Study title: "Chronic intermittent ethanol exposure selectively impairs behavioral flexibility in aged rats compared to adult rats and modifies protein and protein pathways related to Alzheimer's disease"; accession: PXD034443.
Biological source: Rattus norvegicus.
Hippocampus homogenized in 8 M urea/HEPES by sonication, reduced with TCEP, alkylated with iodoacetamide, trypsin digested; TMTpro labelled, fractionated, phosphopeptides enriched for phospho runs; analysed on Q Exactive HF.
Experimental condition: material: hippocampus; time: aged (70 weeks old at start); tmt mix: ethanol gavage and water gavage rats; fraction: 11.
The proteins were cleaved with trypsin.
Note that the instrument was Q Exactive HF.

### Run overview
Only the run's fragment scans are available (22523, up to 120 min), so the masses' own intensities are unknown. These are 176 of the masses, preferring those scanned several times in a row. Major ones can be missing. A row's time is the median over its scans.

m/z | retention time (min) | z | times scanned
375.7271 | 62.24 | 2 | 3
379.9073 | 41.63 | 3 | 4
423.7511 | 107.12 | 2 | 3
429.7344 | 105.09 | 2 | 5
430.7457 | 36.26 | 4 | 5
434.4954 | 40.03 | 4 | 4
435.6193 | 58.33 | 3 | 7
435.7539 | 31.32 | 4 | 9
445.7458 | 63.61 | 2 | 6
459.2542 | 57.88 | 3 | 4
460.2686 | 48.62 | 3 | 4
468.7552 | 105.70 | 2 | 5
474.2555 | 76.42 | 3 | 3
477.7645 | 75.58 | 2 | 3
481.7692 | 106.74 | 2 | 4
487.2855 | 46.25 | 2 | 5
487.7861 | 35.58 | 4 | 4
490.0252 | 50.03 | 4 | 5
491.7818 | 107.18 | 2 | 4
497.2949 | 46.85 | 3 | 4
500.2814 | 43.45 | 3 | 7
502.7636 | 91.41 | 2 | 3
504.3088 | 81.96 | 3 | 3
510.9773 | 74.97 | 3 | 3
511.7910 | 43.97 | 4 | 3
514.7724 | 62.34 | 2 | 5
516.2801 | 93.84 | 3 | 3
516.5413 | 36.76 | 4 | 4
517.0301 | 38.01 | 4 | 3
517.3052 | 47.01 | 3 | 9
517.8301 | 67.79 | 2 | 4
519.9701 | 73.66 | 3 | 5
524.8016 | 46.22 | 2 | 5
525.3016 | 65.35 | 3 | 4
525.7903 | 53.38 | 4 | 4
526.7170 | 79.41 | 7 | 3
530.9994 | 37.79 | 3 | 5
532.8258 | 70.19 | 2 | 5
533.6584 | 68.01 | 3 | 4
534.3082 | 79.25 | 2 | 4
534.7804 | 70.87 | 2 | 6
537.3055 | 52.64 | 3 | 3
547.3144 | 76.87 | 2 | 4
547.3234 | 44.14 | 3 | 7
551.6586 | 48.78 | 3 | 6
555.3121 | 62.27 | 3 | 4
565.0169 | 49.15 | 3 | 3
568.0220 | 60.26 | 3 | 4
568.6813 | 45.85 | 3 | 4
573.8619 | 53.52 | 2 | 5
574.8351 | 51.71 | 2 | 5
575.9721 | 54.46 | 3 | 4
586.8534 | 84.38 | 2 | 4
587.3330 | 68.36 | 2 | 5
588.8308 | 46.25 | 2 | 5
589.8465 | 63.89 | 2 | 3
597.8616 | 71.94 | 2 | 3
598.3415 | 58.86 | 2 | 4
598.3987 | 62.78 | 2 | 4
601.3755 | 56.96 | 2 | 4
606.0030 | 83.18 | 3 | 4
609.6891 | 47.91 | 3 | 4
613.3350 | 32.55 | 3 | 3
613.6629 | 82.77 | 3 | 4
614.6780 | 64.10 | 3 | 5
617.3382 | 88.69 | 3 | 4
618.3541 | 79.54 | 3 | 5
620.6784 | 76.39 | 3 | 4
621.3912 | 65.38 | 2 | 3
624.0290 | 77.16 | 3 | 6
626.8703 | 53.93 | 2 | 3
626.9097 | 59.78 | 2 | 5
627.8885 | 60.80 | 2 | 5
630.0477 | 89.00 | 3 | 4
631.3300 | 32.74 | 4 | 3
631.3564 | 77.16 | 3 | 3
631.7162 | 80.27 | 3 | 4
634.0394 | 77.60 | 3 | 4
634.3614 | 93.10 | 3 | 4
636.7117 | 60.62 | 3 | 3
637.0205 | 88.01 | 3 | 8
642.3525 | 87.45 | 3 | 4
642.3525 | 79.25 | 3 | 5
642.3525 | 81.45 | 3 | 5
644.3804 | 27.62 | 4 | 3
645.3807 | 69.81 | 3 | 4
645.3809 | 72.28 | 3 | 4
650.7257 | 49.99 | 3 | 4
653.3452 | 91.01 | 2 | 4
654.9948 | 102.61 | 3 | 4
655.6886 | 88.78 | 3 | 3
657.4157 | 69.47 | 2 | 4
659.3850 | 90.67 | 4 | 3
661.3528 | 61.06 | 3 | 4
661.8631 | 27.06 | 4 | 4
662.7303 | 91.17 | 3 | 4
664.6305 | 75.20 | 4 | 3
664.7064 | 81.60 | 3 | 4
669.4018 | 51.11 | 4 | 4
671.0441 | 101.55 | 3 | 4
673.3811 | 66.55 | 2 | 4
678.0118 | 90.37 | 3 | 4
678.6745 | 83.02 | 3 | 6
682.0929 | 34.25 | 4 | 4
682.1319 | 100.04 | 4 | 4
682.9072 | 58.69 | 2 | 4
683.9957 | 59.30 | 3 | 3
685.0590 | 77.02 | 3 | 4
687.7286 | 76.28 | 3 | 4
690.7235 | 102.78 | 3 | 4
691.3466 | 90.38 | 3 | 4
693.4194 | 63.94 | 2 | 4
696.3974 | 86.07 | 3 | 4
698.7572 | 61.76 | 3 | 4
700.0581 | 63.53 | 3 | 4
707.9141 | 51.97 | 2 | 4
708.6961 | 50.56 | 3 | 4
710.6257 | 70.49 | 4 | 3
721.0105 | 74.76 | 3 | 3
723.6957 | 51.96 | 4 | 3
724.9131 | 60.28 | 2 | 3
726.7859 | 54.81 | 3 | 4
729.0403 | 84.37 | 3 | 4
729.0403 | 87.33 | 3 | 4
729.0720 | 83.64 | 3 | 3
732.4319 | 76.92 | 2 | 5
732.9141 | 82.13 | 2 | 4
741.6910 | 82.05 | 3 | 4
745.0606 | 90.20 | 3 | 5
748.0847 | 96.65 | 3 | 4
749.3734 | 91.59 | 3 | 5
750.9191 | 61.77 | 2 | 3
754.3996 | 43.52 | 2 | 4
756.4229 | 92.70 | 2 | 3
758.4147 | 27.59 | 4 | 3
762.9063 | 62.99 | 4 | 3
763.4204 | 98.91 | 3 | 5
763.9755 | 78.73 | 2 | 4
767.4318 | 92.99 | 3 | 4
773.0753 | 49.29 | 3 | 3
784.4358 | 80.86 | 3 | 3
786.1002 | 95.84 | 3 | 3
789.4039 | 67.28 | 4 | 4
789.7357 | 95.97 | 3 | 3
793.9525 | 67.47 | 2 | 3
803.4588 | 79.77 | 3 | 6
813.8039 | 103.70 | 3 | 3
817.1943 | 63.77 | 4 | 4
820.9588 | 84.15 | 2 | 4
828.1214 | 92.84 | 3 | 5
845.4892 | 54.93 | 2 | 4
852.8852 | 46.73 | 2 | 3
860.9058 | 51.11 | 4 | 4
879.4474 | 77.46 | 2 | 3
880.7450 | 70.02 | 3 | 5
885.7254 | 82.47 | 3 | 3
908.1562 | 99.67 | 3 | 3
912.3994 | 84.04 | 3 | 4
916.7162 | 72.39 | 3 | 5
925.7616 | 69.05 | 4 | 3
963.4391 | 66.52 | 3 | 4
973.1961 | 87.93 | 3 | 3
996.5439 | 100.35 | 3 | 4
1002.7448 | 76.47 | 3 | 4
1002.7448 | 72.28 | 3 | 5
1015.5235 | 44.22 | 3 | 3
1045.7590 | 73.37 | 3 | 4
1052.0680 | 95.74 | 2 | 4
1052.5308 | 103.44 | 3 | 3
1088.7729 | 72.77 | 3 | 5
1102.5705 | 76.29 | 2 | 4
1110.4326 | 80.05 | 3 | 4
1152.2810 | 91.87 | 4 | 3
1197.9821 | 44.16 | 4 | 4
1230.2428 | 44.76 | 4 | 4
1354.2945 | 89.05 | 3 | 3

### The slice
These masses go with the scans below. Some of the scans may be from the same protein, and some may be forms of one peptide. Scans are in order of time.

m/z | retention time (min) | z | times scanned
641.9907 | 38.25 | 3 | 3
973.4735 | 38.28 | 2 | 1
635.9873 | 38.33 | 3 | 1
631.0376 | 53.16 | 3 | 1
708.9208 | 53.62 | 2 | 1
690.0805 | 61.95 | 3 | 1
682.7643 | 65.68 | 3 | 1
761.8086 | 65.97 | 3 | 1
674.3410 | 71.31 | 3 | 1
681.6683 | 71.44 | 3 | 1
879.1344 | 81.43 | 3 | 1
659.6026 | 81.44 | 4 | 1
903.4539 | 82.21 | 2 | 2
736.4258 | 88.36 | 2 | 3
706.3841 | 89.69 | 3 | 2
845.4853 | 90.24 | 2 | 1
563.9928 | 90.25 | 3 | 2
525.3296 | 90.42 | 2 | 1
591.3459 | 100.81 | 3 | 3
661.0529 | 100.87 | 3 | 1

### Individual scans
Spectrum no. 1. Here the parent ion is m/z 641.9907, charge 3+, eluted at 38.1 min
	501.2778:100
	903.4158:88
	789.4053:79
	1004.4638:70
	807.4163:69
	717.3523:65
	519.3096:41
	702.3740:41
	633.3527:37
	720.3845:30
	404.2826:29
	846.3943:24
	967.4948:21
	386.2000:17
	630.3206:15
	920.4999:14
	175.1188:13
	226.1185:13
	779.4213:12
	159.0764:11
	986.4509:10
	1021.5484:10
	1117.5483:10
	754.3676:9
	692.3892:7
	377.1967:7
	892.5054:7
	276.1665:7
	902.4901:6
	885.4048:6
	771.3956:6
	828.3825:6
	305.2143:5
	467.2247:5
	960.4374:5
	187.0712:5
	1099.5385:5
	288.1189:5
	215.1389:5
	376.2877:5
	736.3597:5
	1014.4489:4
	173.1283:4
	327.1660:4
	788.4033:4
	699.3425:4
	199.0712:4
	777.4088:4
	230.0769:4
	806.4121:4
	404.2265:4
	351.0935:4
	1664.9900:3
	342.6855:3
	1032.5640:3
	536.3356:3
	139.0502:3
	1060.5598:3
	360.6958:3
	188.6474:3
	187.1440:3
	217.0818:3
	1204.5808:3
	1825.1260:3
Ranked matches:
1) [+304.2071]-VDNSSLTGESEPQTR | high
Fragment matches: [(159.0764, "int. TG"), (175.1188, "y1"), (187.0712, "int. GE"), (187.1440, "int. LT-CO"), (199.0712, "int. ES-H2O"), (215.1389, "int. LT"), (217.0818, "int. ES"), (226.1185, "int. PQ"), (230.0769, "int. DN"), (276.1665, "y2"), (288.1189, "int. TGE"), (305.2143, "tag ion"), (327.1660, "int. PQT"), (376.2877, "a1"), (404.2265, "y3"), (404.2826, "b1"), (501.2778, "y4"), (519.3096, "b2"), (630.3206, "y5"), (633.3527, "b3"), (692.3892, "a4"), (699.3425, "y6-H2O"), (702.3740, "b4-H2O"), (717.3523, "y6"), (720.3845, "b4"), (779.4213, "a5"), (789.4053, "b5-H2O"), (807.4163, "b5"), (828.3825, "y7-H2O"), (846.3943, "y7"), (885.4048, "y8-H2O"), (892.5054, "a6"), (902.4901, "b6-H2O"), (903.4158, "y8"), (920.4999, "b6"), (986.4509, "y9-H2O"), (1004.4638, "y9"), (1021.5484, "b7"), (1060.5598, "b8-H2O"), (1099.5385, "y10-H2O"), (1117.5483, "y10"), (1204.5808, "y11")]

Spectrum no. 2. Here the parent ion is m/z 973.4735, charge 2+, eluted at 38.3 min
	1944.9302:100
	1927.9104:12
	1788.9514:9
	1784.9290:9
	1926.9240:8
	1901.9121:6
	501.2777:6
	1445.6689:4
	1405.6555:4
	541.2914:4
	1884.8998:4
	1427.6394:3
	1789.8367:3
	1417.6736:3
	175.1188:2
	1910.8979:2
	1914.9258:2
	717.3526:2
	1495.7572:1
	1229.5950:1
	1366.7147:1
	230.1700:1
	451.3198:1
Ranked matches:
1) [+304.2071]-VDNSSLTGESEPQTR plus a sodium ion in place of a proton (+21.982 Da), site not determined | low
Fragment matches: [(175.1188, "y1"), (501.2777, "y4"), (541.2914, "b2"), (717.3526, "y6"), (1229.5950, "b9"), (1405.6555, "y13"), (1417.6736, "a11"), (1445.6689, "b11")]

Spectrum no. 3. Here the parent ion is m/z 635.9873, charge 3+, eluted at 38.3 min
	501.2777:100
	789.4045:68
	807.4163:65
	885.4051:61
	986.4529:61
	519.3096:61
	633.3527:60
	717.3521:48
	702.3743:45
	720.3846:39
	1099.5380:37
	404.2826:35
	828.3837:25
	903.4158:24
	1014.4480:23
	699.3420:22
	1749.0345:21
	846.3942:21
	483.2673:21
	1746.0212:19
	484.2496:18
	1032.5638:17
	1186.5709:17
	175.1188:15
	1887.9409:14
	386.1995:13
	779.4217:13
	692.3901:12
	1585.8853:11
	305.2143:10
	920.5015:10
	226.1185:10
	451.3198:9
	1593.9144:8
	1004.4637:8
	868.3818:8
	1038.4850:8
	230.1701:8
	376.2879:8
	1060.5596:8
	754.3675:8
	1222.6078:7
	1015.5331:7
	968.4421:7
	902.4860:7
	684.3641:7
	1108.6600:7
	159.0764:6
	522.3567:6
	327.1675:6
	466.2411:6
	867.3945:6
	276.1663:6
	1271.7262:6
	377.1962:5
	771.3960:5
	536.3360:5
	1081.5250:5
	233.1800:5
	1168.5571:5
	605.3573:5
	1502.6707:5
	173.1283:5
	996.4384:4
Ranked matches:
1) [+304.2071]-VDNSSLTGE[-18.0106]SEPQTR | low
2) [+304.2071]-VDNSSLT[-18.0106]GESEPQTR | very low
3) [+304.2071]-VDNSSLTGES[-18.0106]EPQTR | very low
Fragment matches (first sequence): [(159.0764, "int. TG"), (175.1188, "y1"), (226.1185, "int. PQ"), (276.1663, "y2"), (305.2143, "tag ion"), (327.1675, "int. PQT"), (376.2879, "a1"), (404.2826, "b1"), (483.2673, "y4-H2O"), (484.2496, "y4-NH3"), (501.2777, "y4"), (519.3096, "b2"), (605.3573, "a3"), (633.3527, "b3"), (692.3901, "a4"), (699.3420, "y6-H2O"), (702.3743, "b4-H2O"), (717.3521, "y6"), (720.3846, "b4"), (779.4217, "a5"), (789.4045, "b5-H2O"), (807.4163, "b5"), (828.3837, "y7"), (867.3945, "y8-H2O"), (868.3818, "y8-NH3"), (885.4051, "y8"), (902.4860, "b6-H2O"), (920.5015, "b6"), (968.4421, "y9-H2O"), (986.4529, "y9"), (1060.5596, "b8-H2O"), (1081.5250, "y10-H2O"), (1099.5380, "y10"), (1168.5571, "y11-H2O"), (1186.5709, "y11"), (1502.6707, "y14")]

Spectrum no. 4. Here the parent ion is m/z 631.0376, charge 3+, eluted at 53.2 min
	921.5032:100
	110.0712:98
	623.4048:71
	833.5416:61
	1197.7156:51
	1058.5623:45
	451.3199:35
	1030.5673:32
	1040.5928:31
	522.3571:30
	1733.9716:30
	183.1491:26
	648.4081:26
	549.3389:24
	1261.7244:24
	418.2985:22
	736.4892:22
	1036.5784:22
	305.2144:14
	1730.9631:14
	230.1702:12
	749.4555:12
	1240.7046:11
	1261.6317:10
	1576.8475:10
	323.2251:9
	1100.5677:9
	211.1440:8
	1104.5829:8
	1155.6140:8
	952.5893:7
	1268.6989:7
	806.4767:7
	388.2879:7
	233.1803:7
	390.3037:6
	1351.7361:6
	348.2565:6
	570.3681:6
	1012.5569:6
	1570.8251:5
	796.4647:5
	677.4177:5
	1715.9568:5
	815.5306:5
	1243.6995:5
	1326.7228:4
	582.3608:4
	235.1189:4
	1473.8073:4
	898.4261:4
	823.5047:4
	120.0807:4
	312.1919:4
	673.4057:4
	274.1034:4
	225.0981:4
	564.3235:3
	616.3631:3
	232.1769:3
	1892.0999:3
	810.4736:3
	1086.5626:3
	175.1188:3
Ranked matches:
1) [+304.2071]-IMVTGDHPITAK[+304.2071] | high
Fragment matches: [(110.0712, "immonium H"), (183.1491, "int. PI-CO"), (211.1440, "int. PI"), (235.1189, "int. HP"), (274.1034, "int. TGD"), (305.2144, "tag ion"), (312.1919, "int. PIT"), (390.3037, "a1"), (418.2985, "b1"), (451.3199, "y1"), (522.3571, "y2"), (549.3389, "b2"), (623.4048, "y3"), (648.4081, "b3"), (736.4892, "y4"), (749.4555, "b4"), (806.4767, "b5"), (815.5306, "y5-H2O"), (833.5416, "y5"), (921.5032, "b6"), (952.5893, "y6-H2O"), (1030.5673, "a7"), (1058.5623, "b7"), (1155.6140, "b8"), (1240.7046, "a9"), (1243.6995, "y9"), (1268.6989, "b9"), (1351.7361, "b10-H2O"), (1473.8073, "y11")]

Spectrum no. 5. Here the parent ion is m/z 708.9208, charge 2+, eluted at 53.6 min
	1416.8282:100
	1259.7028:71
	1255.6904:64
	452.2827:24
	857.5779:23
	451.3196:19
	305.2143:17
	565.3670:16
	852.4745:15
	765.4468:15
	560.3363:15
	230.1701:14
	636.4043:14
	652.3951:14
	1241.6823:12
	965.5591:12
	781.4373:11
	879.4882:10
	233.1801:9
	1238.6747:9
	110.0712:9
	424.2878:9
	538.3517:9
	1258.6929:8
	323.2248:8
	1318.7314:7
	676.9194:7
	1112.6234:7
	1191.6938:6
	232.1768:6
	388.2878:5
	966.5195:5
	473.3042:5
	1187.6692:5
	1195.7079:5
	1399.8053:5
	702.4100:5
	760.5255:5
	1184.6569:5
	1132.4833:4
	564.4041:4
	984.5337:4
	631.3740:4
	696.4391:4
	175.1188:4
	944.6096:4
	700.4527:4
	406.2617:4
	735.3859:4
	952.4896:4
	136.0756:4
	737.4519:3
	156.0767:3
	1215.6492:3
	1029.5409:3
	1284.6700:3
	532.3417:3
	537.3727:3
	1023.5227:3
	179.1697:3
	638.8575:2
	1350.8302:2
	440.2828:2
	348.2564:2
Ranked matches:
1) [+304.2071]-FLAENSK[+304.2071] | high
Fragment matches: [(305.2143, "tag ion"), (424.2878, "a1"), (451.3196, "y1"), (452.2827, "b1"), (537.3727, "a2"), (538.3517, "y2"), (565.3670, "b2"), (636.4043, "b3"), (652.3951, "y3"), (737.4519, "a4"), (765.4468, "b4"), (781.4373, "y4"), (852.4745, "y5"), (879.4882, "b5"), (965.5591, "y6"), (966.5195, "b6"), (1416.8282, "prec")]

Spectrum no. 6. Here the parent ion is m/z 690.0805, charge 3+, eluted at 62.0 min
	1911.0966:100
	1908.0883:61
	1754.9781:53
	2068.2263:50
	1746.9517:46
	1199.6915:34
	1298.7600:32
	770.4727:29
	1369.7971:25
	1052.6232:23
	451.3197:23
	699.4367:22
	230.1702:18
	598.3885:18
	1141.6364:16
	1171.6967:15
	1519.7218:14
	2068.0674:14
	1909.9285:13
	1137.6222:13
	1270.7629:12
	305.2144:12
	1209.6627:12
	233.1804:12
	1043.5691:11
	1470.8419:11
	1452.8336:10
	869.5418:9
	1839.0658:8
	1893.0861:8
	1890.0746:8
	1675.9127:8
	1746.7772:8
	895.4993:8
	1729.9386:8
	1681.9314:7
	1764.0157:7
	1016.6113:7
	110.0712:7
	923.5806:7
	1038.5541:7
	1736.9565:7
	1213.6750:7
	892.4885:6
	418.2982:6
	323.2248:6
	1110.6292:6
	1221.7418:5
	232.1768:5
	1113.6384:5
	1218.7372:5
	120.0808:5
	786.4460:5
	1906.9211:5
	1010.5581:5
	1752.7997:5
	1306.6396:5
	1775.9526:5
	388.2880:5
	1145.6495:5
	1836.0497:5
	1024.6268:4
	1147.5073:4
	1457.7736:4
Ranked matches:
1) [+304.2071]-GK[+304.2071]EEFVATFK[+304.2071] | high
Fragment matches: [(120.0808, "immonium F"), (305.2144, "tag ion"), (451.3197, "y1"), (598.3885, "y2"), (699.4367, "y3"), (770.4727, "y4"), (869.5418, "y5"), (923.5806, "b3"), (1016.6113, "y6"), (1024.6268, "a4"), (1052.6232, "b4"), (1145.6495, "y7"), (1171.6967, "a5"), (1199.6915, "b5"), (1270.7629, "a6"), (1298.7600, "b6"), (1369.7971, "b7"), (1452.8336, "b8-H2O"), (1470.8419, "b8"), (2068.2263, "prec")]

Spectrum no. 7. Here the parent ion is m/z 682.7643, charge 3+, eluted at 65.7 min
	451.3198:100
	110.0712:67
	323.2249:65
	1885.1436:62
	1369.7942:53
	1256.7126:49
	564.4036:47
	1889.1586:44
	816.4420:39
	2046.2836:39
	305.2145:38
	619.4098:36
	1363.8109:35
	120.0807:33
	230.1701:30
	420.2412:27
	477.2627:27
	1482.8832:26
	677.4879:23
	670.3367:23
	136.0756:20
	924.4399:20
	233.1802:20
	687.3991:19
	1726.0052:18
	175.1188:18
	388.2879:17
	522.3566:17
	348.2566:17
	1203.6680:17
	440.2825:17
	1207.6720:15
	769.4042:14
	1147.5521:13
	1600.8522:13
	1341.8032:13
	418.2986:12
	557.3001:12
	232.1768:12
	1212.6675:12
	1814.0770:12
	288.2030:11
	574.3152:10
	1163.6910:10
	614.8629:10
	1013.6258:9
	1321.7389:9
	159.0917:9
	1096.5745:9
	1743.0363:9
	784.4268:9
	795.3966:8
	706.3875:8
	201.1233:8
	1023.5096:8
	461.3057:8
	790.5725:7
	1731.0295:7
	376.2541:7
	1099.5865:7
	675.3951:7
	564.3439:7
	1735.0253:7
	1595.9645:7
Ranked matches:
1) [+304.2071]-K[+304.2071]FENEIILK[+304.2071] | high
Fragment matches: [(120.0807, "immonium F"), (305.2145, "tag ion"), (451.3198, "y1"), (564.3439, "b4++"), (564.4036, "y2"), (677.4879, "y3"), (790.5725, "y4"), (1013.6258, "b3"), (1256.7126, "b5"), (1341.8032, "a6"), (1369.7942, "b6"), (1482.8832, "b7"), (1595.9645, "b8"), (2046.2836, "prec")]

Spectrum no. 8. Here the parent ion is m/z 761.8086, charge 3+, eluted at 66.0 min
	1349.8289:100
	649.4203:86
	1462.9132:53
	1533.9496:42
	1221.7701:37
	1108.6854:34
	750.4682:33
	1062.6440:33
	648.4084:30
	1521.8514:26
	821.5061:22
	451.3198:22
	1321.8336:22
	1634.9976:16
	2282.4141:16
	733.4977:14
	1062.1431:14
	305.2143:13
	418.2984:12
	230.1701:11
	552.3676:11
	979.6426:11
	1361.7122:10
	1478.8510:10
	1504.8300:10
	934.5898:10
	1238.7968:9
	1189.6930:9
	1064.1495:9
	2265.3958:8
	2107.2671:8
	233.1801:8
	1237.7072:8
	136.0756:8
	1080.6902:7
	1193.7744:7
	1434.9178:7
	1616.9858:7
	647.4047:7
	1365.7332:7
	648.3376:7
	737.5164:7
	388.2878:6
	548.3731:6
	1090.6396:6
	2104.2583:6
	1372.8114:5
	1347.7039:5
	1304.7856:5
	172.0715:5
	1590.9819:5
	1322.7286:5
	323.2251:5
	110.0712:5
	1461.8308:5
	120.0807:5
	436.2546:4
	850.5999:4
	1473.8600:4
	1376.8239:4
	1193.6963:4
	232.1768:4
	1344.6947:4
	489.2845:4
Ranked matches:
1) [+304.2071]-K[+304.2071]LEELQLATPTK[+304.2071] | high
Fragment matches: [(305.2143, "tag ion"), (451.3198, "y1"), (552.3676, "y2"), (649.4203, "y3"), (737.5164, "b1"), (750.4682, "y4"), (821.5061, "y5"), (850.5999, "b2"), (934.5898, "y6"), (979.6426, "b3"), (1062.6440, "y7"), (1080.6902, "a4"), (1108.6854, "b4"), (1193.7744, "a5"), (1221.7701, "b5"), (1304.7856, "y9"), (1321.8336, "a6"), (1349.8289, "b6"), (1434.9178, "a7"), (1462.9132, "b7"), (1533.9496, "b8"), (1616.9858, "b9-H2O"), (1634.9976, "b9")]

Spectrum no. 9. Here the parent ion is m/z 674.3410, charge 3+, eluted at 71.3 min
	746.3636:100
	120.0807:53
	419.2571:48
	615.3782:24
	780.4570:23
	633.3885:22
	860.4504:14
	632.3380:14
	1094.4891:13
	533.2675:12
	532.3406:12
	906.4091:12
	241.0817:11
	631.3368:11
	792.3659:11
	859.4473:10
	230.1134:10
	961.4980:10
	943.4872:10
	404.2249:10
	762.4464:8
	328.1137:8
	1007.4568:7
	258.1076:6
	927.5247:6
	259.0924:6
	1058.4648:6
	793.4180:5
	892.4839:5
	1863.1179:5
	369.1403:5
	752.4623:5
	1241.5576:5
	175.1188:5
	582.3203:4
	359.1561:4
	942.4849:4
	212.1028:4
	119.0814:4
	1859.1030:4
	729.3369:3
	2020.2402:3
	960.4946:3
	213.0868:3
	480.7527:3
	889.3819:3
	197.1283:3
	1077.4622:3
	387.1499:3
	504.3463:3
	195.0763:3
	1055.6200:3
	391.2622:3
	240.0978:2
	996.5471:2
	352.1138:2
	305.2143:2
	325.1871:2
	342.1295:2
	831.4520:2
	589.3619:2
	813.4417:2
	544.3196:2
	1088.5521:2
Ranked matches:
1) [+304.2071]-NITFFSTNC[+57.0215]VEGTAR | high
Fragment matches: [(120.0807, "immonium F"), (175.1188, "y1"), (212.1028, "int. GTA-H2O"), (230.1134, "int. GTA"), (305.2143, "tag ion"), (359.1561, "int. EGTA"), (391.2622, "a1"), (404.2249, "y4"), (419.2571, "b1"), (504.3463, "a2"), (532.3406, "b2"), (533.2675, "y5"), (615.3782, "b3-H2O"), (632.3380, "y6"), (633.3885, "b3"), (752.4623, "a4"), (762.4464, "b4-H2O"), (780.4570, "b4"), (792.3659, "y7"), (889.3819, "y8-NH3"), (906.4091, "y8"), (927.5247, "b5"), (996.5471, "b6-H2O"), (1007.4568, "y9"), (1077.4622, "y10-NH3"), (1094.4891, "y10"), (1241.5576, "y11")]

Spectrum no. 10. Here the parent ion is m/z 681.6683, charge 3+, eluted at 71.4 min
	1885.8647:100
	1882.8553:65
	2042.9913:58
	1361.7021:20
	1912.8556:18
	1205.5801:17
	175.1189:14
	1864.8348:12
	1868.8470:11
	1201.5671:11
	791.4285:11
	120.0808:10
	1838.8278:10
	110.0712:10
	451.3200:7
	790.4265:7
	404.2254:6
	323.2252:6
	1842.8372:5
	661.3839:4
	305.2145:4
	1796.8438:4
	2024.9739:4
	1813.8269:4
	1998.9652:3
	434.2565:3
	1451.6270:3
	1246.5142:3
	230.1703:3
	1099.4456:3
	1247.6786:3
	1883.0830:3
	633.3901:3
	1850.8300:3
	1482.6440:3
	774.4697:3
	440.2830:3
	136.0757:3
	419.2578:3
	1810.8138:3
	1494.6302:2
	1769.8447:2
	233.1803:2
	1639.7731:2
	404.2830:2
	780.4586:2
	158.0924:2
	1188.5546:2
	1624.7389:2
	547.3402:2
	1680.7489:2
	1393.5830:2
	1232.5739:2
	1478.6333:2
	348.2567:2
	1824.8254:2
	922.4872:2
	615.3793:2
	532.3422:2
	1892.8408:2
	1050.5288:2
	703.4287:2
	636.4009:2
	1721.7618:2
Ranked matches:
1) [+304.2071]-NITFFSTNC[+57.0215]VEGTAR with a sodium ion in place of a proton (+21.982 Da); the site is not settled | low
Fragment matches: [(120.0808, "immonium F"), (158.0924, "y1-NH3"), (175.1189, "y1"), (305.2145, "tag ion"), (404.2254, "y4"), (419.2578, "b1"), (532.3422, "b2"), (615.3793, "b3-H2O"), (633.3901, "b3"), (780.4586, "b4"), (1099.4456, "y10-NH3"), (1246.5142, "y11-NH3"), (1393.5830, "y12-NH3"), (1494.6302, "y13-NH3"), (1624.7389, "y14"), (1639.7731, "b11"), (2042.9913, "prec")]

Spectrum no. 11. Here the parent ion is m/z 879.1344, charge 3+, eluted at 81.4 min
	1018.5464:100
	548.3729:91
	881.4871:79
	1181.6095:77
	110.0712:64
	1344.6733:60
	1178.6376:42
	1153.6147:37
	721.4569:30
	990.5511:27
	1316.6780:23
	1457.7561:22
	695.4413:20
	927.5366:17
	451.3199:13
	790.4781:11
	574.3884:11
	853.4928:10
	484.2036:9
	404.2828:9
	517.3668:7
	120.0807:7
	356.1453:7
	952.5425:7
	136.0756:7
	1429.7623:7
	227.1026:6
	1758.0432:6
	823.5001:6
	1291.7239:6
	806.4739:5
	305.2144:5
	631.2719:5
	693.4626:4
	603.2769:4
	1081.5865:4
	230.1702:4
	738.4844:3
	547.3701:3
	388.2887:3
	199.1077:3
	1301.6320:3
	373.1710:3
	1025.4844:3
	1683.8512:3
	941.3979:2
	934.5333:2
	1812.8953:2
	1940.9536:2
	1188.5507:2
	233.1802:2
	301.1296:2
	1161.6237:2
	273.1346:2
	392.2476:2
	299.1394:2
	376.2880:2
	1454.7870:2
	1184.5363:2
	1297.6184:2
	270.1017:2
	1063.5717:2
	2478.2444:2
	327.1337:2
Ranked matches:
1) [+304.2071]-VLGFC[+57.0215]HYYLPEEQFPK[+304.2071] | high
Fragment matches: [(110.0712, "immonium H"), (120.0807, "immonium F"), (136.0756, "immonium Y"), (199.1077, "int. PE-CO"), (227.1026, "int. PE"), (273.1346, "int. HY-CO"), (299.1394, "int. YY-CO"), (301.1296, "int. HY"), (305.2144, "tag ion"), (327.1337, "int. YY"), (356.1453, "int. PEE"), (376.2880, "a1"), (404.2828, "b1"), (451.3199, "y1"), (484.2036, "int. PEEQ"), (517.3668, "b2"), (548.3729, "y2"), (574.3884, "b3"), (631.2719, "int. PEEQF"), (693.4626, "a4"), (695.4413, "y3"), (721.4569, "b4"), (806.4739, "y4-NH3"), (823.5001, "y4"), (853.4928, "a5"), (881.4871, "b5"), (934.5333, "y5-H2O"), (952.5425, "y5"), (990.5511, "a6"), (1018.5464, "b6"), (1063.5717, "y6-H2O"), (1081.5865, "y6"), (1153.6147, "a7"), (1178.6376, "y7"), (1181.6095, "b7"), (1291.7239, "y8"), (1316.6780, "a8"), (1344.6733, "b8"), (1429.7623, "a9"), (1454.7870, "y9"), (1457.7561, "b9"), (1683.8512, "b11"), (1812.8953, "b12"), (1940.9536, "b13")]

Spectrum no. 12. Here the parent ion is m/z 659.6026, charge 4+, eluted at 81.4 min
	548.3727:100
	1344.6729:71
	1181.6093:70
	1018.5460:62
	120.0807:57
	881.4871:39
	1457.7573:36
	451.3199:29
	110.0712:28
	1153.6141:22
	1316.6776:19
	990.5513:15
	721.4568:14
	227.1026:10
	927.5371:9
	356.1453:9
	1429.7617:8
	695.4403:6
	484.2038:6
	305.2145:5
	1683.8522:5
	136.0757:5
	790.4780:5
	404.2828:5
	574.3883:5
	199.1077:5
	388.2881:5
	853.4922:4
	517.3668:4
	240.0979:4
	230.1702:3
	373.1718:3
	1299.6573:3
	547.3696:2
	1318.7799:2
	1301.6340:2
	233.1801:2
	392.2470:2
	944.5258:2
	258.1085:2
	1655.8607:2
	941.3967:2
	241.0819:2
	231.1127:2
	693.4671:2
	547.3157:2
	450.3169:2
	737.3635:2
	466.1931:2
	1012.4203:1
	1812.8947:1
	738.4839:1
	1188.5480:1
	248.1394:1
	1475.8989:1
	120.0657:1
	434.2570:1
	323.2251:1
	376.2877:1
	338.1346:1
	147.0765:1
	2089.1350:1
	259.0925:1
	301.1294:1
The same neutral mass as scan 11, in a different charge state and at about the same time. Recurring here: that scan's b7, b8, b9, b11, b12, y1, y2 and y3.
Ranked matches:
1) [+304.2071]-VLGFC[+57.0215]HYYLPEEQFPK[+304.2071] | high
Fragment matches: [(110.0712, "immonium H"), (120.0807, "immonium F"), (136.0757, "immonium Y"), (199.1077, "int. PE-CO"), (227.1026, "int. PE"), (240.0979, "int. EQ-H2O"), (241.0819, "int. EE-H2O"), (258.1085, "int. EQ"), (259.0925, "int. EE"), (301.1294, "int. HY"), (305.2145, "tag ion"), (338.1346, "int. PEE-H2O"), (356.1453, "int. PEE"), (376.2877, "a1"), (404.2828, "b1"), (451.3199, "y1"), (484.2038, "int. PEEQ"), (517.3668, "b2"), (548.3727, "y2"), (574.3883, "b3"), (695.4403, "y3"), (721.4568, "b4"), (853.4922, "a5"), (881.4871, "b5"), (990.5513, "a6"), (1018.5460, "b6"), (1153.6141, "a7"), (1181.6093, "b7"), (1316.6776, "a8"), (1344.6729, "b8"), (1429.7617, "a9"), (1457.7573, "b9"), (1655.8607, "a11"), (1683.8522, "b11"), (1812.8947, "b12")]

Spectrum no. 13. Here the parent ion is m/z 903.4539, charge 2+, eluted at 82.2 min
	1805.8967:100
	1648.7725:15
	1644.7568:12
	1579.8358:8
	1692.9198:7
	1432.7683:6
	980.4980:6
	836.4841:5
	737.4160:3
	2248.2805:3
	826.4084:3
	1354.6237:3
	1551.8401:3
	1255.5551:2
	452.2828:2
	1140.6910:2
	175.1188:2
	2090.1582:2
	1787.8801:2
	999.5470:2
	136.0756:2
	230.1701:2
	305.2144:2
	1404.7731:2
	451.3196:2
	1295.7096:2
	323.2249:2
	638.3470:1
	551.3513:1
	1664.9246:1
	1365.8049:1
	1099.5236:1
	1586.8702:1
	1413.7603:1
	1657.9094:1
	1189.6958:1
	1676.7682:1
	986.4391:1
Ranked matches:
1) [+304.2071]-FVC[+57.0215]DC[+57.0215]IGTGFLGR | fairly high
Fragment matches: [(175.1188, "y1"), (305.2144, "tag ion"), (452.2828, "b1"), (551.3513, "b2"), (826.4084, "b4"), (980.4980, "y9"), (986.4391, "b5"), (1099.5236, "b6"), (1255.5551, "y11"), (1354.6237, "y12"), (1805.8967, "prec")]

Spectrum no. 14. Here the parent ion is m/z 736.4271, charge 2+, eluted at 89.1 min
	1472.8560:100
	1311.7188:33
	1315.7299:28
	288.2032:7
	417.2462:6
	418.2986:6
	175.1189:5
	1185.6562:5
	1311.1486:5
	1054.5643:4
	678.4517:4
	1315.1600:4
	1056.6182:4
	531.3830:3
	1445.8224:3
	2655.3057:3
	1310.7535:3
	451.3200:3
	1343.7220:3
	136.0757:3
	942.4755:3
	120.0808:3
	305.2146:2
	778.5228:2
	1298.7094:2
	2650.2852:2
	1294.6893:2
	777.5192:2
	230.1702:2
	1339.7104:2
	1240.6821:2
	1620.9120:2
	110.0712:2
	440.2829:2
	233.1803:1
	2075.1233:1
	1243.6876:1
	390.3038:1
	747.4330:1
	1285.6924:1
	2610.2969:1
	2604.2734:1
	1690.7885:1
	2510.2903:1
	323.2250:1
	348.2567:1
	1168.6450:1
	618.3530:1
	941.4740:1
Ranked matches:
1) [+304.2071]-LIFVYDEIR | high
Fragment matches: [(120.0808, "immonium F"), (136.0757, "immonium Y"), (175.1189, "y1"), (288.2032, "y2"), (305.2146, "tag ion"), (390.3038, "a1"), (417.2462, "y3"), (418.2986, "b1"), (531.3830, "b2"), (678.4517, "b3"), (777.5192, "b4"), (941.4740, "y7"), (1054.5643, "y8")]

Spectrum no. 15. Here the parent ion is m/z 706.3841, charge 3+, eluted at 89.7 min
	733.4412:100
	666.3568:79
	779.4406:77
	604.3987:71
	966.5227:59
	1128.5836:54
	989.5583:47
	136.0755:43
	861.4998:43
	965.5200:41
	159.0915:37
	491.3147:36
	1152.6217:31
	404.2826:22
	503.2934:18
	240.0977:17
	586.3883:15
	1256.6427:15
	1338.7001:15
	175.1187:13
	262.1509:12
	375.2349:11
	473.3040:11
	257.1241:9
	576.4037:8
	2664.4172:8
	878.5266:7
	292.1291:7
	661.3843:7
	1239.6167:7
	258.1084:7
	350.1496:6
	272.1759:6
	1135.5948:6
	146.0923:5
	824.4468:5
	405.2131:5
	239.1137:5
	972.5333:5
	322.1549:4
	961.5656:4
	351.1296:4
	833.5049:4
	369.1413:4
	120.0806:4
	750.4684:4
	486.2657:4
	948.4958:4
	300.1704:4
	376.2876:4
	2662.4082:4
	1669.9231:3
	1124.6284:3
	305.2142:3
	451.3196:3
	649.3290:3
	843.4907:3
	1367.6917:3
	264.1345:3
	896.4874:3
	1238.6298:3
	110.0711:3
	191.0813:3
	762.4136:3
Ranked matches:
1) [+304.2071]-VSLEQQYWLYQLSR | high
Fragment matches: [(136.0755, "immonium Y"), (159.0915, "immonium W"), (175.1187, "y1"), (240.0977, "int. EQ-H2O"), (257.1241, "int. QQ"), (258.1084, "int. EQ"), (262.1509, "y2"), (264.1345, "int. QY-CO"), (272.1759, "int. WL-CO"), (292.1291, "int. QY"), (300.1704, "int. WL"), (305.2142, "tag ion"), (322.1549, "int. YW-CO"), (350.1496, "int. YW"), (375.2349, "y3"), (376.2876, "a1"), (404.2826, "b1"), (405.2131, "int. LYQ"), (473.3040, "b2-H2O"), (486.2657, "y4-NH3"), (491.3147, "b2"), (503.2934, "y4"), (576.4037, "a3"), (586.3883, "b3-H2O"), (604.3987, "b3"), (649.3290, "y5-NH3"), (666.3568, "y5"), (733.4412, "b4"), (762.4136, "y6-NH3"), (779.4406, "y6"), (833.5049, "a5"), (843.4907, "b5-H2O"), (861.4998, "b5"), (948.4958, "y7-NH3"), (961.5656, "a6"), (965.5200, "y7"), (972.5333, "b6-NH3"), (989.5583, "b6"), (1124.6284, "a7"), (1128.5836, "y8"), (1135.5948, "b7-NH3"), (1152.6217, "b7"), (1238.6298, "y9-H2O"), (1239.6167, "y9-NH3"), (1256.6427, "y9"), (1338.7001, "b8")]

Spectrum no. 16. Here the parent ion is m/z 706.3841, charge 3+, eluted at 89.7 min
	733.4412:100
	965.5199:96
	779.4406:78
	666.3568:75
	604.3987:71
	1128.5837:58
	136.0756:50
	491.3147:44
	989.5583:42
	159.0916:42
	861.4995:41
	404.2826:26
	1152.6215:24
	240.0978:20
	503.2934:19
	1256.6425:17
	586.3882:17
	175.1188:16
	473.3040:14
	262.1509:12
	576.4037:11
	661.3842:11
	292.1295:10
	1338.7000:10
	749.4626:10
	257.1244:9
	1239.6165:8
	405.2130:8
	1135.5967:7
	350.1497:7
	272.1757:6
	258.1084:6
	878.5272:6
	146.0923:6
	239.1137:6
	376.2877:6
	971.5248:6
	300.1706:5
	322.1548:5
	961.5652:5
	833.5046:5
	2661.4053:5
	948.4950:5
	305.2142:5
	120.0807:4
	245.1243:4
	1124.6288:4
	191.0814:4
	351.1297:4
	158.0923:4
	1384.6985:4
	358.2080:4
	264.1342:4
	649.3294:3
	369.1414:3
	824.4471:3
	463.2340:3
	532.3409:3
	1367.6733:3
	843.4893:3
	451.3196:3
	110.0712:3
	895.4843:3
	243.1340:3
Same precursor as scan 15 and at about the same time. The peaks in common include scan 15's y1, y2, y4, y5, y6, y7, y8 and y9.
Ranked matches:
1) [+304.2071]-VSLEQQYWLYQLSR | high
Fragment matches: [(136.0756, "immonium Y"), (158.0923, "y1-NH3"), (159.0916, "immonium W"), (175.1188, "y1"), (240.0978, "int. EQ-H2O"), (243.1340, "int. LE"), (245.1243, "y2-NH3"), (257.1244, "int. QQ"), (258.1084, "int. EQ"), (262.1509, "y2"), (264.1342, "int. QY-CO"), (272.1757, "int. WL-CO"), (292.1295, "int. QY"), (300.1706, "int. WL"), (305.2142, "tag ion"), (322.1548, "int. YW-CO"), (350.1497, "int. YW"), (358.2080, "y3-NH3"), (376.2877, "a1"), (404.2826, "b1"), (405.2130, "int. LYQ"), (463.2340, "int. YWL"), (473.3040, "b2-H2O"), (491.3147, "b2"), (503.2934, "y4"), (576.4037, "a3"), (586.3882, "b3-H2O"), (604.3987, "b3"), (649.3294, "y5-NH3"), (666.3568, "y5"), (733.4412, "b4"), (779.4406, "y6"), (833.5046, "a5"), (843.4893, "b5-H2O"), (861.4995, "b5"), (948.4950, "y7-NH3"), (961.5652, "a6"), (965.5199, "y7"), (989.5583, "b6"), (1124.6288, "a7"), (1128.5837, "y8"), (1135.5967, "b7-NH3"), (1152.6215, "b7"), (1239.6165, "y9-NH3"), (1256.6425, "y9"), (1338.7000, "b8"), (1367.6733, "y10-NH3"), (1384.6985, "y10")]

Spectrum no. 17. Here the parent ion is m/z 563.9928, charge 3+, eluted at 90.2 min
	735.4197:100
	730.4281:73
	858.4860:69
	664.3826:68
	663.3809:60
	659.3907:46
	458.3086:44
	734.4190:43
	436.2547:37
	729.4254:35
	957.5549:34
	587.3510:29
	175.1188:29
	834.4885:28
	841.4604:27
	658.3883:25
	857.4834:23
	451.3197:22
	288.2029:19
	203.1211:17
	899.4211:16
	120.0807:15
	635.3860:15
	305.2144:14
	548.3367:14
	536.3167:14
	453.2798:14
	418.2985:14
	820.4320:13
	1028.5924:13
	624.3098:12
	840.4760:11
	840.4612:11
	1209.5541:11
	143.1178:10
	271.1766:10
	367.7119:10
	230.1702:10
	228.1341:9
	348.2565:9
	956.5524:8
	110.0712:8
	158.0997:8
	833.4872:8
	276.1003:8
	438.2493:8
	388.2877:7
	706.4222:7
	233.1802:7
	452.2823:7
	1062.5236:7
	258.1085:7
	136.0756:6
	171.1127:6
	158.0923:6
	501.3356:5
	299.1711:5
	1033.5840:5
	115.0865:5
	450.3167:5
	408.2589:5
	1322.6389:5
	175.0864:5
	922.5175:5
Ranked matches:
1) [+304.2071]-MQVAVQAAEGLLR | high
Fragment matches: [(158.0923, "y1-NH3"), (175.1188, "y1"), (258.1085, "int. AEG"), (271.1766, "y2-NH3"), (288.2029, "y2"), (299.1711, "int. QVA"), (305.2144, "tag ion"), (408.2589, "a1"), (436.2547, "b1"), (458.3086, "y4"), (536.3167, "a2"), (587.3510, "y5"), (635.3860, "a3"), (658.3883, "y6"), (663.3809, "b3"), (706.4222, "a4"), (729.4254, "y7"), (734.4190, "b4"), (833.4872, "b5"), (840.4612, "y8-NH3"), (857.4834, "y8"), (956.5524, "y9")]

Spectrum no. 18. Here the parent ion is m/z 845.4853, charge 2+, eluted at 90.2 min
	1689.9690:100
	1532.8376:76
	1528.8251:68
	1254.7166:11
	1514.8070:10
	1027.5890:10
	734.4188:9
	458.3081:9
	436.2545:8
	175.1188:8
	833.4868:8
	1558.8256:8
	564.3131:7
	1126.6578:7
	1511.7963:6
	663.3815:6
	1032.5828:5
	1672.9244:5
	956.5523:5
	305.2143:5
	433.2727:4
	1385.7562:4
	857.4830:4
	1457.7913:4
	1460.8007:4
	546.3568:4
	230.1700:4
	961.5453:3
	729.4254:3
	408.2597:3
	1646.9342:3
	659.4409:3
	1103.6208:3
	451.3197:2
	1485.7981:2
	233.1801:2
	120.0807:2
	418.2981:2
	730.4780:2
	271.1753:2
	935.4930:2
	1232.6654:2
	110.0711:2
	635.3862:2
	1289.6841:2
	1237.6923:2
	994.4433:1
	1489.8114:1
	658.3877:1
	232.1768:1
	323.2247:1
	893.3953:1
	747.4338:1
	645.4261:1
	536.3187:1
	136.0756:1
The same neutral mass as scan 17, in a different charge state and at about the same time. The peaks in common include scan 17's b4, b5, y1, y4, y6, y7, y8 and y9.
Ranked matches:
1) [+304.2071]-MQVAVQAAEGLLR | high
Fragment matches: [(175.1188, "y1"), (271.1753, "y2-NH3"), (305.2143, "tag ion"), (408.2597, "a1"), (436.2545, "b1"), (458.3081, "y4"), (536.3187, "a2"), (564.3131, "b2"), (635.3862, "a3"), (658.3877, "y6"), (663.3815, "b3"), (729.4254, "y7"), (734.4188, "b4"), (833.4868, "b5"), (857.4830, "y8"), (956.5523, "y9"), (961.5453, "b6"), (1027.5890, "y10"), (1032.5828, "b7"), (1103.6208, "b8"), (1126.6578, "y11"), (1232.6654, "b9"), (1237.6923, "y12-NH3"), (1254.7166, "y12"), (1289.6841, "b10"), (1689.9690, "prec")]

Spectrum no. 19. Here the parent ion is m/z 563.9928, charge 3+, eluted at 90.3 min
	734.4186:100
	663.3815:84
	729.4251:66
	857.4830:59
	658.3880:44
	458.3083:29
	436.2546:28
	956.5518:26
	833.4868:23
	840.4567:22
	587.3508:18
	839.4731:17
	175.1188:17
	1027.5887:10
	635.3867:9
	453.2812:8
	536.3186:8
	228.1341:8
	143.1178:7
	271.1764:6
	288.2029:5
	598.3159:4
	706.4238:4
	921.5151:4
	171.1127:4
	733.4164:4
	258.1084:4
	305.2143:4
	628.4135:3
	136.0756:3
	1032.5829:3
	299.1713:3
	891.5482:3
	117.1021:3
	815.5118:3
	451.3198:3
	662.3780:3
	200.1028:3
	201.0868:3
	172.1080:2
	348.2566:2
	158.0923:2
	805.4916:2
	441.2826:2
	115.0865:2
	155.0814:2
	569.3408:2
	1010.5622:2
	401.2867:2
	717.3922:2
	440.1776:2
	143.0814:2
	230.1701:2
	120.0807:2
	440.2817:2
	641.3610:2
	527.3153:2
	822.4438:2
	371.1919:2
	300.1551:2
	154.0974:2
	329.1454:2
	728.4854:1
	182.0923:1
The same precursor as scan 17 and at about the same time. The peaks in common include that scan's y1, y2, y4, y5, y6, y7, y8 and y9.
Ranked matches:
1) [+304.2071]-MQVAVQAAEGLLR | high
Fragment matches: [(115.0865, "int. AA-CO"), (143.0814, "int. AA"), (143.1178, "int. VA-CO"), (158.0923, "y1-NH3"), (171.1127, "int. VA"), (172.1080, "int. QA-CO"), (175.1188, "y1"), (200.1028, "int. QA"), (201.0868, "int. AE"), (228.1341, "int. QV"), (258.1084, "int. AEG"), (271.1764, "y2-NH3"), (288.2029, "y2"), (299.1713, "int. QVA"), (300.1551, "int. EGL"), (305.2143, "tag ion"), (329.1454, "int. AAEG"), (371.1919, "int. AEGL"), (401.2867, "y3"), (436.2546, "b1"), (441.2826, "y4-NH3"), (458.3083, "y4"), (536.3186, "a2"), (569.3408, "y5-H2O"), (587.3508, "y5"), (635.3867, "a3"), (641.3610, "y6-NH3"), (658.3880, "y6"), (663.3815, "b3"), (706.4238, "a4"), (717.3922, "b4-NH3"), (729.4251, "y7"), (734.4186, "b4"), (805.4916, "a5"), (833.4868, "b5"), (839.4731, "y8-H2O"), (840.4567, "y8-NH3"), (857.4830, "y8"), (956.5518, "y9"), (1010.5622, "y10-NH3"), (1027.5887, "y10"), (1032.5829, "b7")]

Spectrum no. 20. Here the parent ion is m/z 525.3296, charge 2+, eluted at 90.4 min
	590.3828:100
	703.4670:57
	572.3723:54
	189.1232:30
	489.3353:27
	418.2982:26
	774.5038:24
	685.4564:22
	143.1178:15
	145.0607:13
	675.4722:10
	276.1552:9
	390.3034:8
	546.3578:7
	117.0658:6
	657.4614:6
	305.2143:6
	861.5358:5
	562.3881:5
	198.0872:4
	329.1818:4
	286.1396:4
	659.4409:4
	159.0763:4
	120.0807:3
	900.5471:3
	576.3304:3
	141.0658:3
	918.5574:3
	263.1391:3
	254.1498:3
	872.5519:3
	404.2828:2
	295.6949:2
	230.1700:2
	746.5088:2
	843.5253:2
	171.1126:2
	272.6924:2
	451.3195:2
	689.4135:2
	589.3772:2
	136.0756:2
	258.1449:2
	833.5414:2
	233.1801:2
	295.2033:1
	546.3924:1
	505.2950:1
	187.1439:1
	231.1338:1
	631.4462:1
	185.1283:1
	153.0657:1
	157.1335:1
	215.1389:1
Ranked matches:
1) [+304.2071]-IATLASGL | high
Fragment matches: [(117.0658, "int. SG-CO"), (141.0658, "int. AS-H2O"), (145.0607, "int. SG"), (157.1335, "int. LA-CO"), (159.0763, "int. AS"), (171.1126, "y2-H2O"), (185.1283, "int. LA"), (187.1439, "int. TL-CO"), (189.1232, "y2"), (215.1389, "int. TL"), (258.1449, "y3-H2O"), (276.1552, "y3"), (305.2143, "tag ion"), (329.1818, "y4-H2O"), (390.3034, "a1"), (418.2982, "b1"), (489.3353, "b2"), (562.3881, "a3"), (572.3723, "b3-H2O"), (590.3828, "b3"), (675.4722, "a4"), (685.4564, "b4-H2O"), (703.4670, "b4"), (746.5088, "a5"), (774.5038, "b5"), (833.5414, "a6"), (843.5253, "b6-H2O"), (861.5358, "b6"), (900.5471, "b7-H2O"), (918.5574, "b7")]

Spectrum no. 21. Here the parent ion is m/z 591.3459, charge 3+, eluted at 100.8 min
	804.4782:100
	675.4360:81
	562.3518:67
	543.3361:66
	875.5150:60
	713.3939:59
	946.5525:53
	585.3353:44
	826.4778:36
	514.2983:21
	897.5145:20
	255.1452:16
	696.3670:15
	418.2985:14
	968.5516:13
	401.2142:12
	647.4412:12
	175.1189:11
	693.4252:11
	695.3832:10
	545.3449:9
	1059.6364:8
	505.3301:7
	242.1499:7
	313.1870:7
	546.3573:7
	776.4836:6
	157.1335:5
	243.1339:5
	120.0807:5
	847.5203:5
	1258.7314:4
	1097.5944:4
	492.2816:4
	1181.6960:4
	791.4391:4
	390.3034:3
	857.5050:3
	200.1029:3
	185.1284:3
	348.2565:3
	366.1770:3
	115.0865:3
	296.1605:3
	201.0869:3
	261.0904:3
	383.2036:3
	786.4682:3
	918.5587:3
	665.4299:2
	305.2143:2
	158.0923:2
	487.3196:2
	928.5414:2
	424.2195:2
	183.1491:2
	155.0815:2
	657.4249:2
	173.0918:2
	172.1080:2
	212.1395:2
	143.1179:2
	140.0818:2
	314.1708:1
Ranked matches:
1) [+304.2071]-LSGLEAALQALEPR | high
Fragment matches: [(157.1335, "int. AL-CO"), (158.0923, "y1-NH3"), (172.1080, "int. QA-CO"), (173.0918, "int. EA-CO"), (175.1189, "y1"), (185.1284, "int. AL"), (200.1029, "int. QA"), (201.0869, "int. EA"), (242.1499, "int. LQ"), (243.1339, "int. LE"), (255.1452, "y2-NH3"), (296.1605, "int. LEA-H2O"), (305.2143, "tag ion"), (313.1870, "int. ALQ"), (314.1708, "int. LEA"), (383.2036, "y3-H2O"), (390.3034, "a1"), (401.2142, "y3"), (418.2985, "b1"), (487.3196, "b2-H2O"), (505.3301, "b2"), (514.2983, "y4"), (562.3518, "b3"), (585.3353, "y5"), (647.4412, "a4"), (657.4249, "b4-H2O"), (675.4360, "b4"), (695.3832, "y6-H2O"), (696.3670, "y6-NH3"), (713.3939, "y6"), (776.4836, "a5"), (786.4682, "b5-H2O"), (804.4782, "b5"), (826.4778, "y7"), (847.5203, "a6"), (857.5050, "b6-H2O"), (875.5150, "b6"), (897.5145, "y8"), (918.5587, "a7"), (928.5414, "b7-H2O"), (946.5525, "b7"), (968.5516, "y9"), (1059.6364, "b8"), (1097.5944, "y10"), (1258.7314, "b10")]

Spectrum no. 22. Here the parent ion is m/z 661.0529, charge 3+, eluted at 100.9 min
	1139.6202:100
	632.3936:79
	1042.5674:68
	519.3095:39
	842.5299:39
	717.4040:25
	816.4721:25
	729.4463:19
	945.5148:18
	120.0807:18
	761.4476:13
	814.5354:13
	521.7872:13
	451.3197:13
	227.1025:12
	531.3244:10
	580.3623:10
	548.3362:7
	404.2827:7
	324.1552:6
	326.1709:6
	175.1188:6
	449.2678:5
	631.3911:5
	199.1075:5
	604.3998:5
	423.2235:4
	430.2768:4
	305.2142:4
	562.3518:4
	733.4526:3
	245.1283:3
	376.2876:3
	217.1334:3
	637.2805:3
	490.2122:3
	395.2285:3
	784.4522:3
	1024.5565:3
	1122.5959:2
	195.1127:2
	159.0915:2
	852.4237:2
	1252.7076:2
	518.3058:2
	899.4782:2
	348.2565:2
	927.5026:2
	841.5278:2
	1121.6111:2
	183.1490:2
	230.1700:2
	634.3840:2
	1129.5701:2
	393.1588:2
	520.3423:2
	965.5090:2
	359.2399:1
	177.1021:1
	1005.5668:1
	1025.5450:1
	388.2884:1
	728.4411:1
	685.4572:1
Ranked matches:
1) [+304.2071]-VDLPLPPEVWTAALR | high
Fragment matches: [(159.0915, "immonium W"), (175.1188, "y1"), (195.1127, "int. PP"), (199.1075, "int. PE-CO"), (227.1025, "int. PE"), (305.2142, "tag ion"), (324.1552, "int. PPE"), (326.1709, "int. DLP"), (359.2399, "y3"), (376.2876, "a1"), (404.2827, "b1"), (423.2235, "int. PPEV"), (430.2768, "y4"), (519.3095, "b2"), (521.7872, "y9++"), (531.3244, "y5"), (604.3998, "a3"), (632.3936, "b3"), (717.4040, "y6"), (729.4463, "b4"), (814.5354, "a5"), (816.4721, "y7"), (842.5299, "b5"), (927.5026, "y8-H2O"), (945.5148, "y8"), (1024.5565, "y9-H2O"), (1025.5450, "y9-NH3"), (1042.5674, "y9"), (1121.6111, "y10-H2O"), (1122.5959, "y10-NH3"), (1139.6202, "y10"), (1252.7076, "y11")]

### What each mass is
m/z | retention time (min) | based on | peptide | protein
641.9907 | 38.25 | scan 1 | [+304.2071]-VDNSSLTGESEPQTR | Atp1a3 (or a close relative)
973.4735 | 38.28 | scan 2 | [+304.2071]-VDNSSLTGESEPQTR, carrying a sodium ion in place of a proton (+21.982 Da) at an undetermined site (only a guess) | Atp1a3 (or a close relative), if the peptide is right
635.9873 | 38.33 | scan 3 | [+304.2071]-VDNSSLTGE[-18.0106]SEPQTR (only a guess) | Atp1a3 (or a close relative), if the peptide is right
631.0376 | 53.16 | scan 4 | [+304.2071]-IMVTGDHPITAK[+304.2071] | Atp1a3 (or a close relative)
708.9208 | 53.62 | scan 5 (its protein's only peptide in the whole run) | [+304.2071]-FLAENSK[+304.2071] | Vps35l (rests on one peptide)
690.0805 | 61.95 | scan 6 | [+304.2071]-GK[+304.2071]EEFVATFK[+304.2071] | Nrxn2
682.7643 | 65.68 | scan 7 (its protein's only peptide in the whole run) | [+304.2071]-K[+304.2071]FENEIILK[+304.2071] | Dock2 (rests on one peptide)
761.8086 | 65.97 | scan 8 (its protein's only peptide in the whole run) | [+304.2071]-K[+304.2071]LEELQLATPTK[+304.2071] | Mtm1 (rests on one peptide)
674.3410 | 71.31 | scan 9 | [+304.2071]-NITFFSTNC[+57.0215]VEGTAR | Atp1a3
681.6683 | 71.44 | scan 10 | [+304.2071]-NITFFSTNC[+57.0215]VEGTAR plus a sodium ion in place of a proton (+21.982 Da), site not determined (only a guess) | Atp1a3, if the peptide is right
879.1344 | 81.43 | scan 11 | [+304.2071]-VLGFC[+57.0215]HYYLPEEQFPK[+304.2071] | Atp1a3
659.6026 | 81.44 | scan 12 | [+304.2071]-VLGFC[+57.0215]HYYLPEEQFPK[+304.2071] | Atp1a3
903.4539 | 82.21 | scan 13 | [+304.2071]-FVC[+57.0215]DC[+57.0215]IGTGFLGR | Nrxn2
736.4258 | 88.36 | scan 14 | [+304.2071]-LIFVYDEIR | Atp1a3 (or a close relative)
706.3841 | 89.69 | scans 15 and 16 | [+304.2071]-VSLEQQYWLYQLSR | Sptbn4
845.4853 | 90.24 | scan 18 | [+304.2071]-MQVAVQAAEGLLR | Sptbn4
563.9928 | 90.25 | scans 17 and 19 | [+304.2071]-MQVAVQAAEGLLR | Sptbn4
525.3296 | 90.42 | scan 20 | [+304.2071]-IATLASGL | Atp1a3 (or a close relative)
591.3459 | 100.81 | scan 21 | [+304.2071]-LSGLEAALQALEPR | Sptbn4
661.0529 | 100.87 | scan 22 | [+304.2071]-VDLPLPPEVWTAALR | Nrxn2

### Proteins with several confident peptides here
- Scans 1, 4, 9, 11, 12, 14 and 20: 6 peptides of Sodium/potassium-transporting ATPase subunit alpha-3 (Atp1a3, P06687). These scans cover residues 203-217, 231-245, 260-267, 542-557, 604-615 and 987-995 of its 1013 residues. 4 of the peptides could also come from a close relative. Scans 2, 3 and 10 may belong here too.
- Scans 6, 13 and 22: 3 peptides of Neurexin-2 (Nrxn2, Q63374). These scans cover residues 284-293, 637-651 and 712-724 of its 1715 residues.
- Scans 15, 16, 17, 18, 19 and 21: 3 peptides of Spectrin, beta, non-erythrocytic 4 (Sptbn4, A0A0G2K677). These scans cover residues 1068-1081, 1299-1311 and 1765-1778 of its 2609 residues.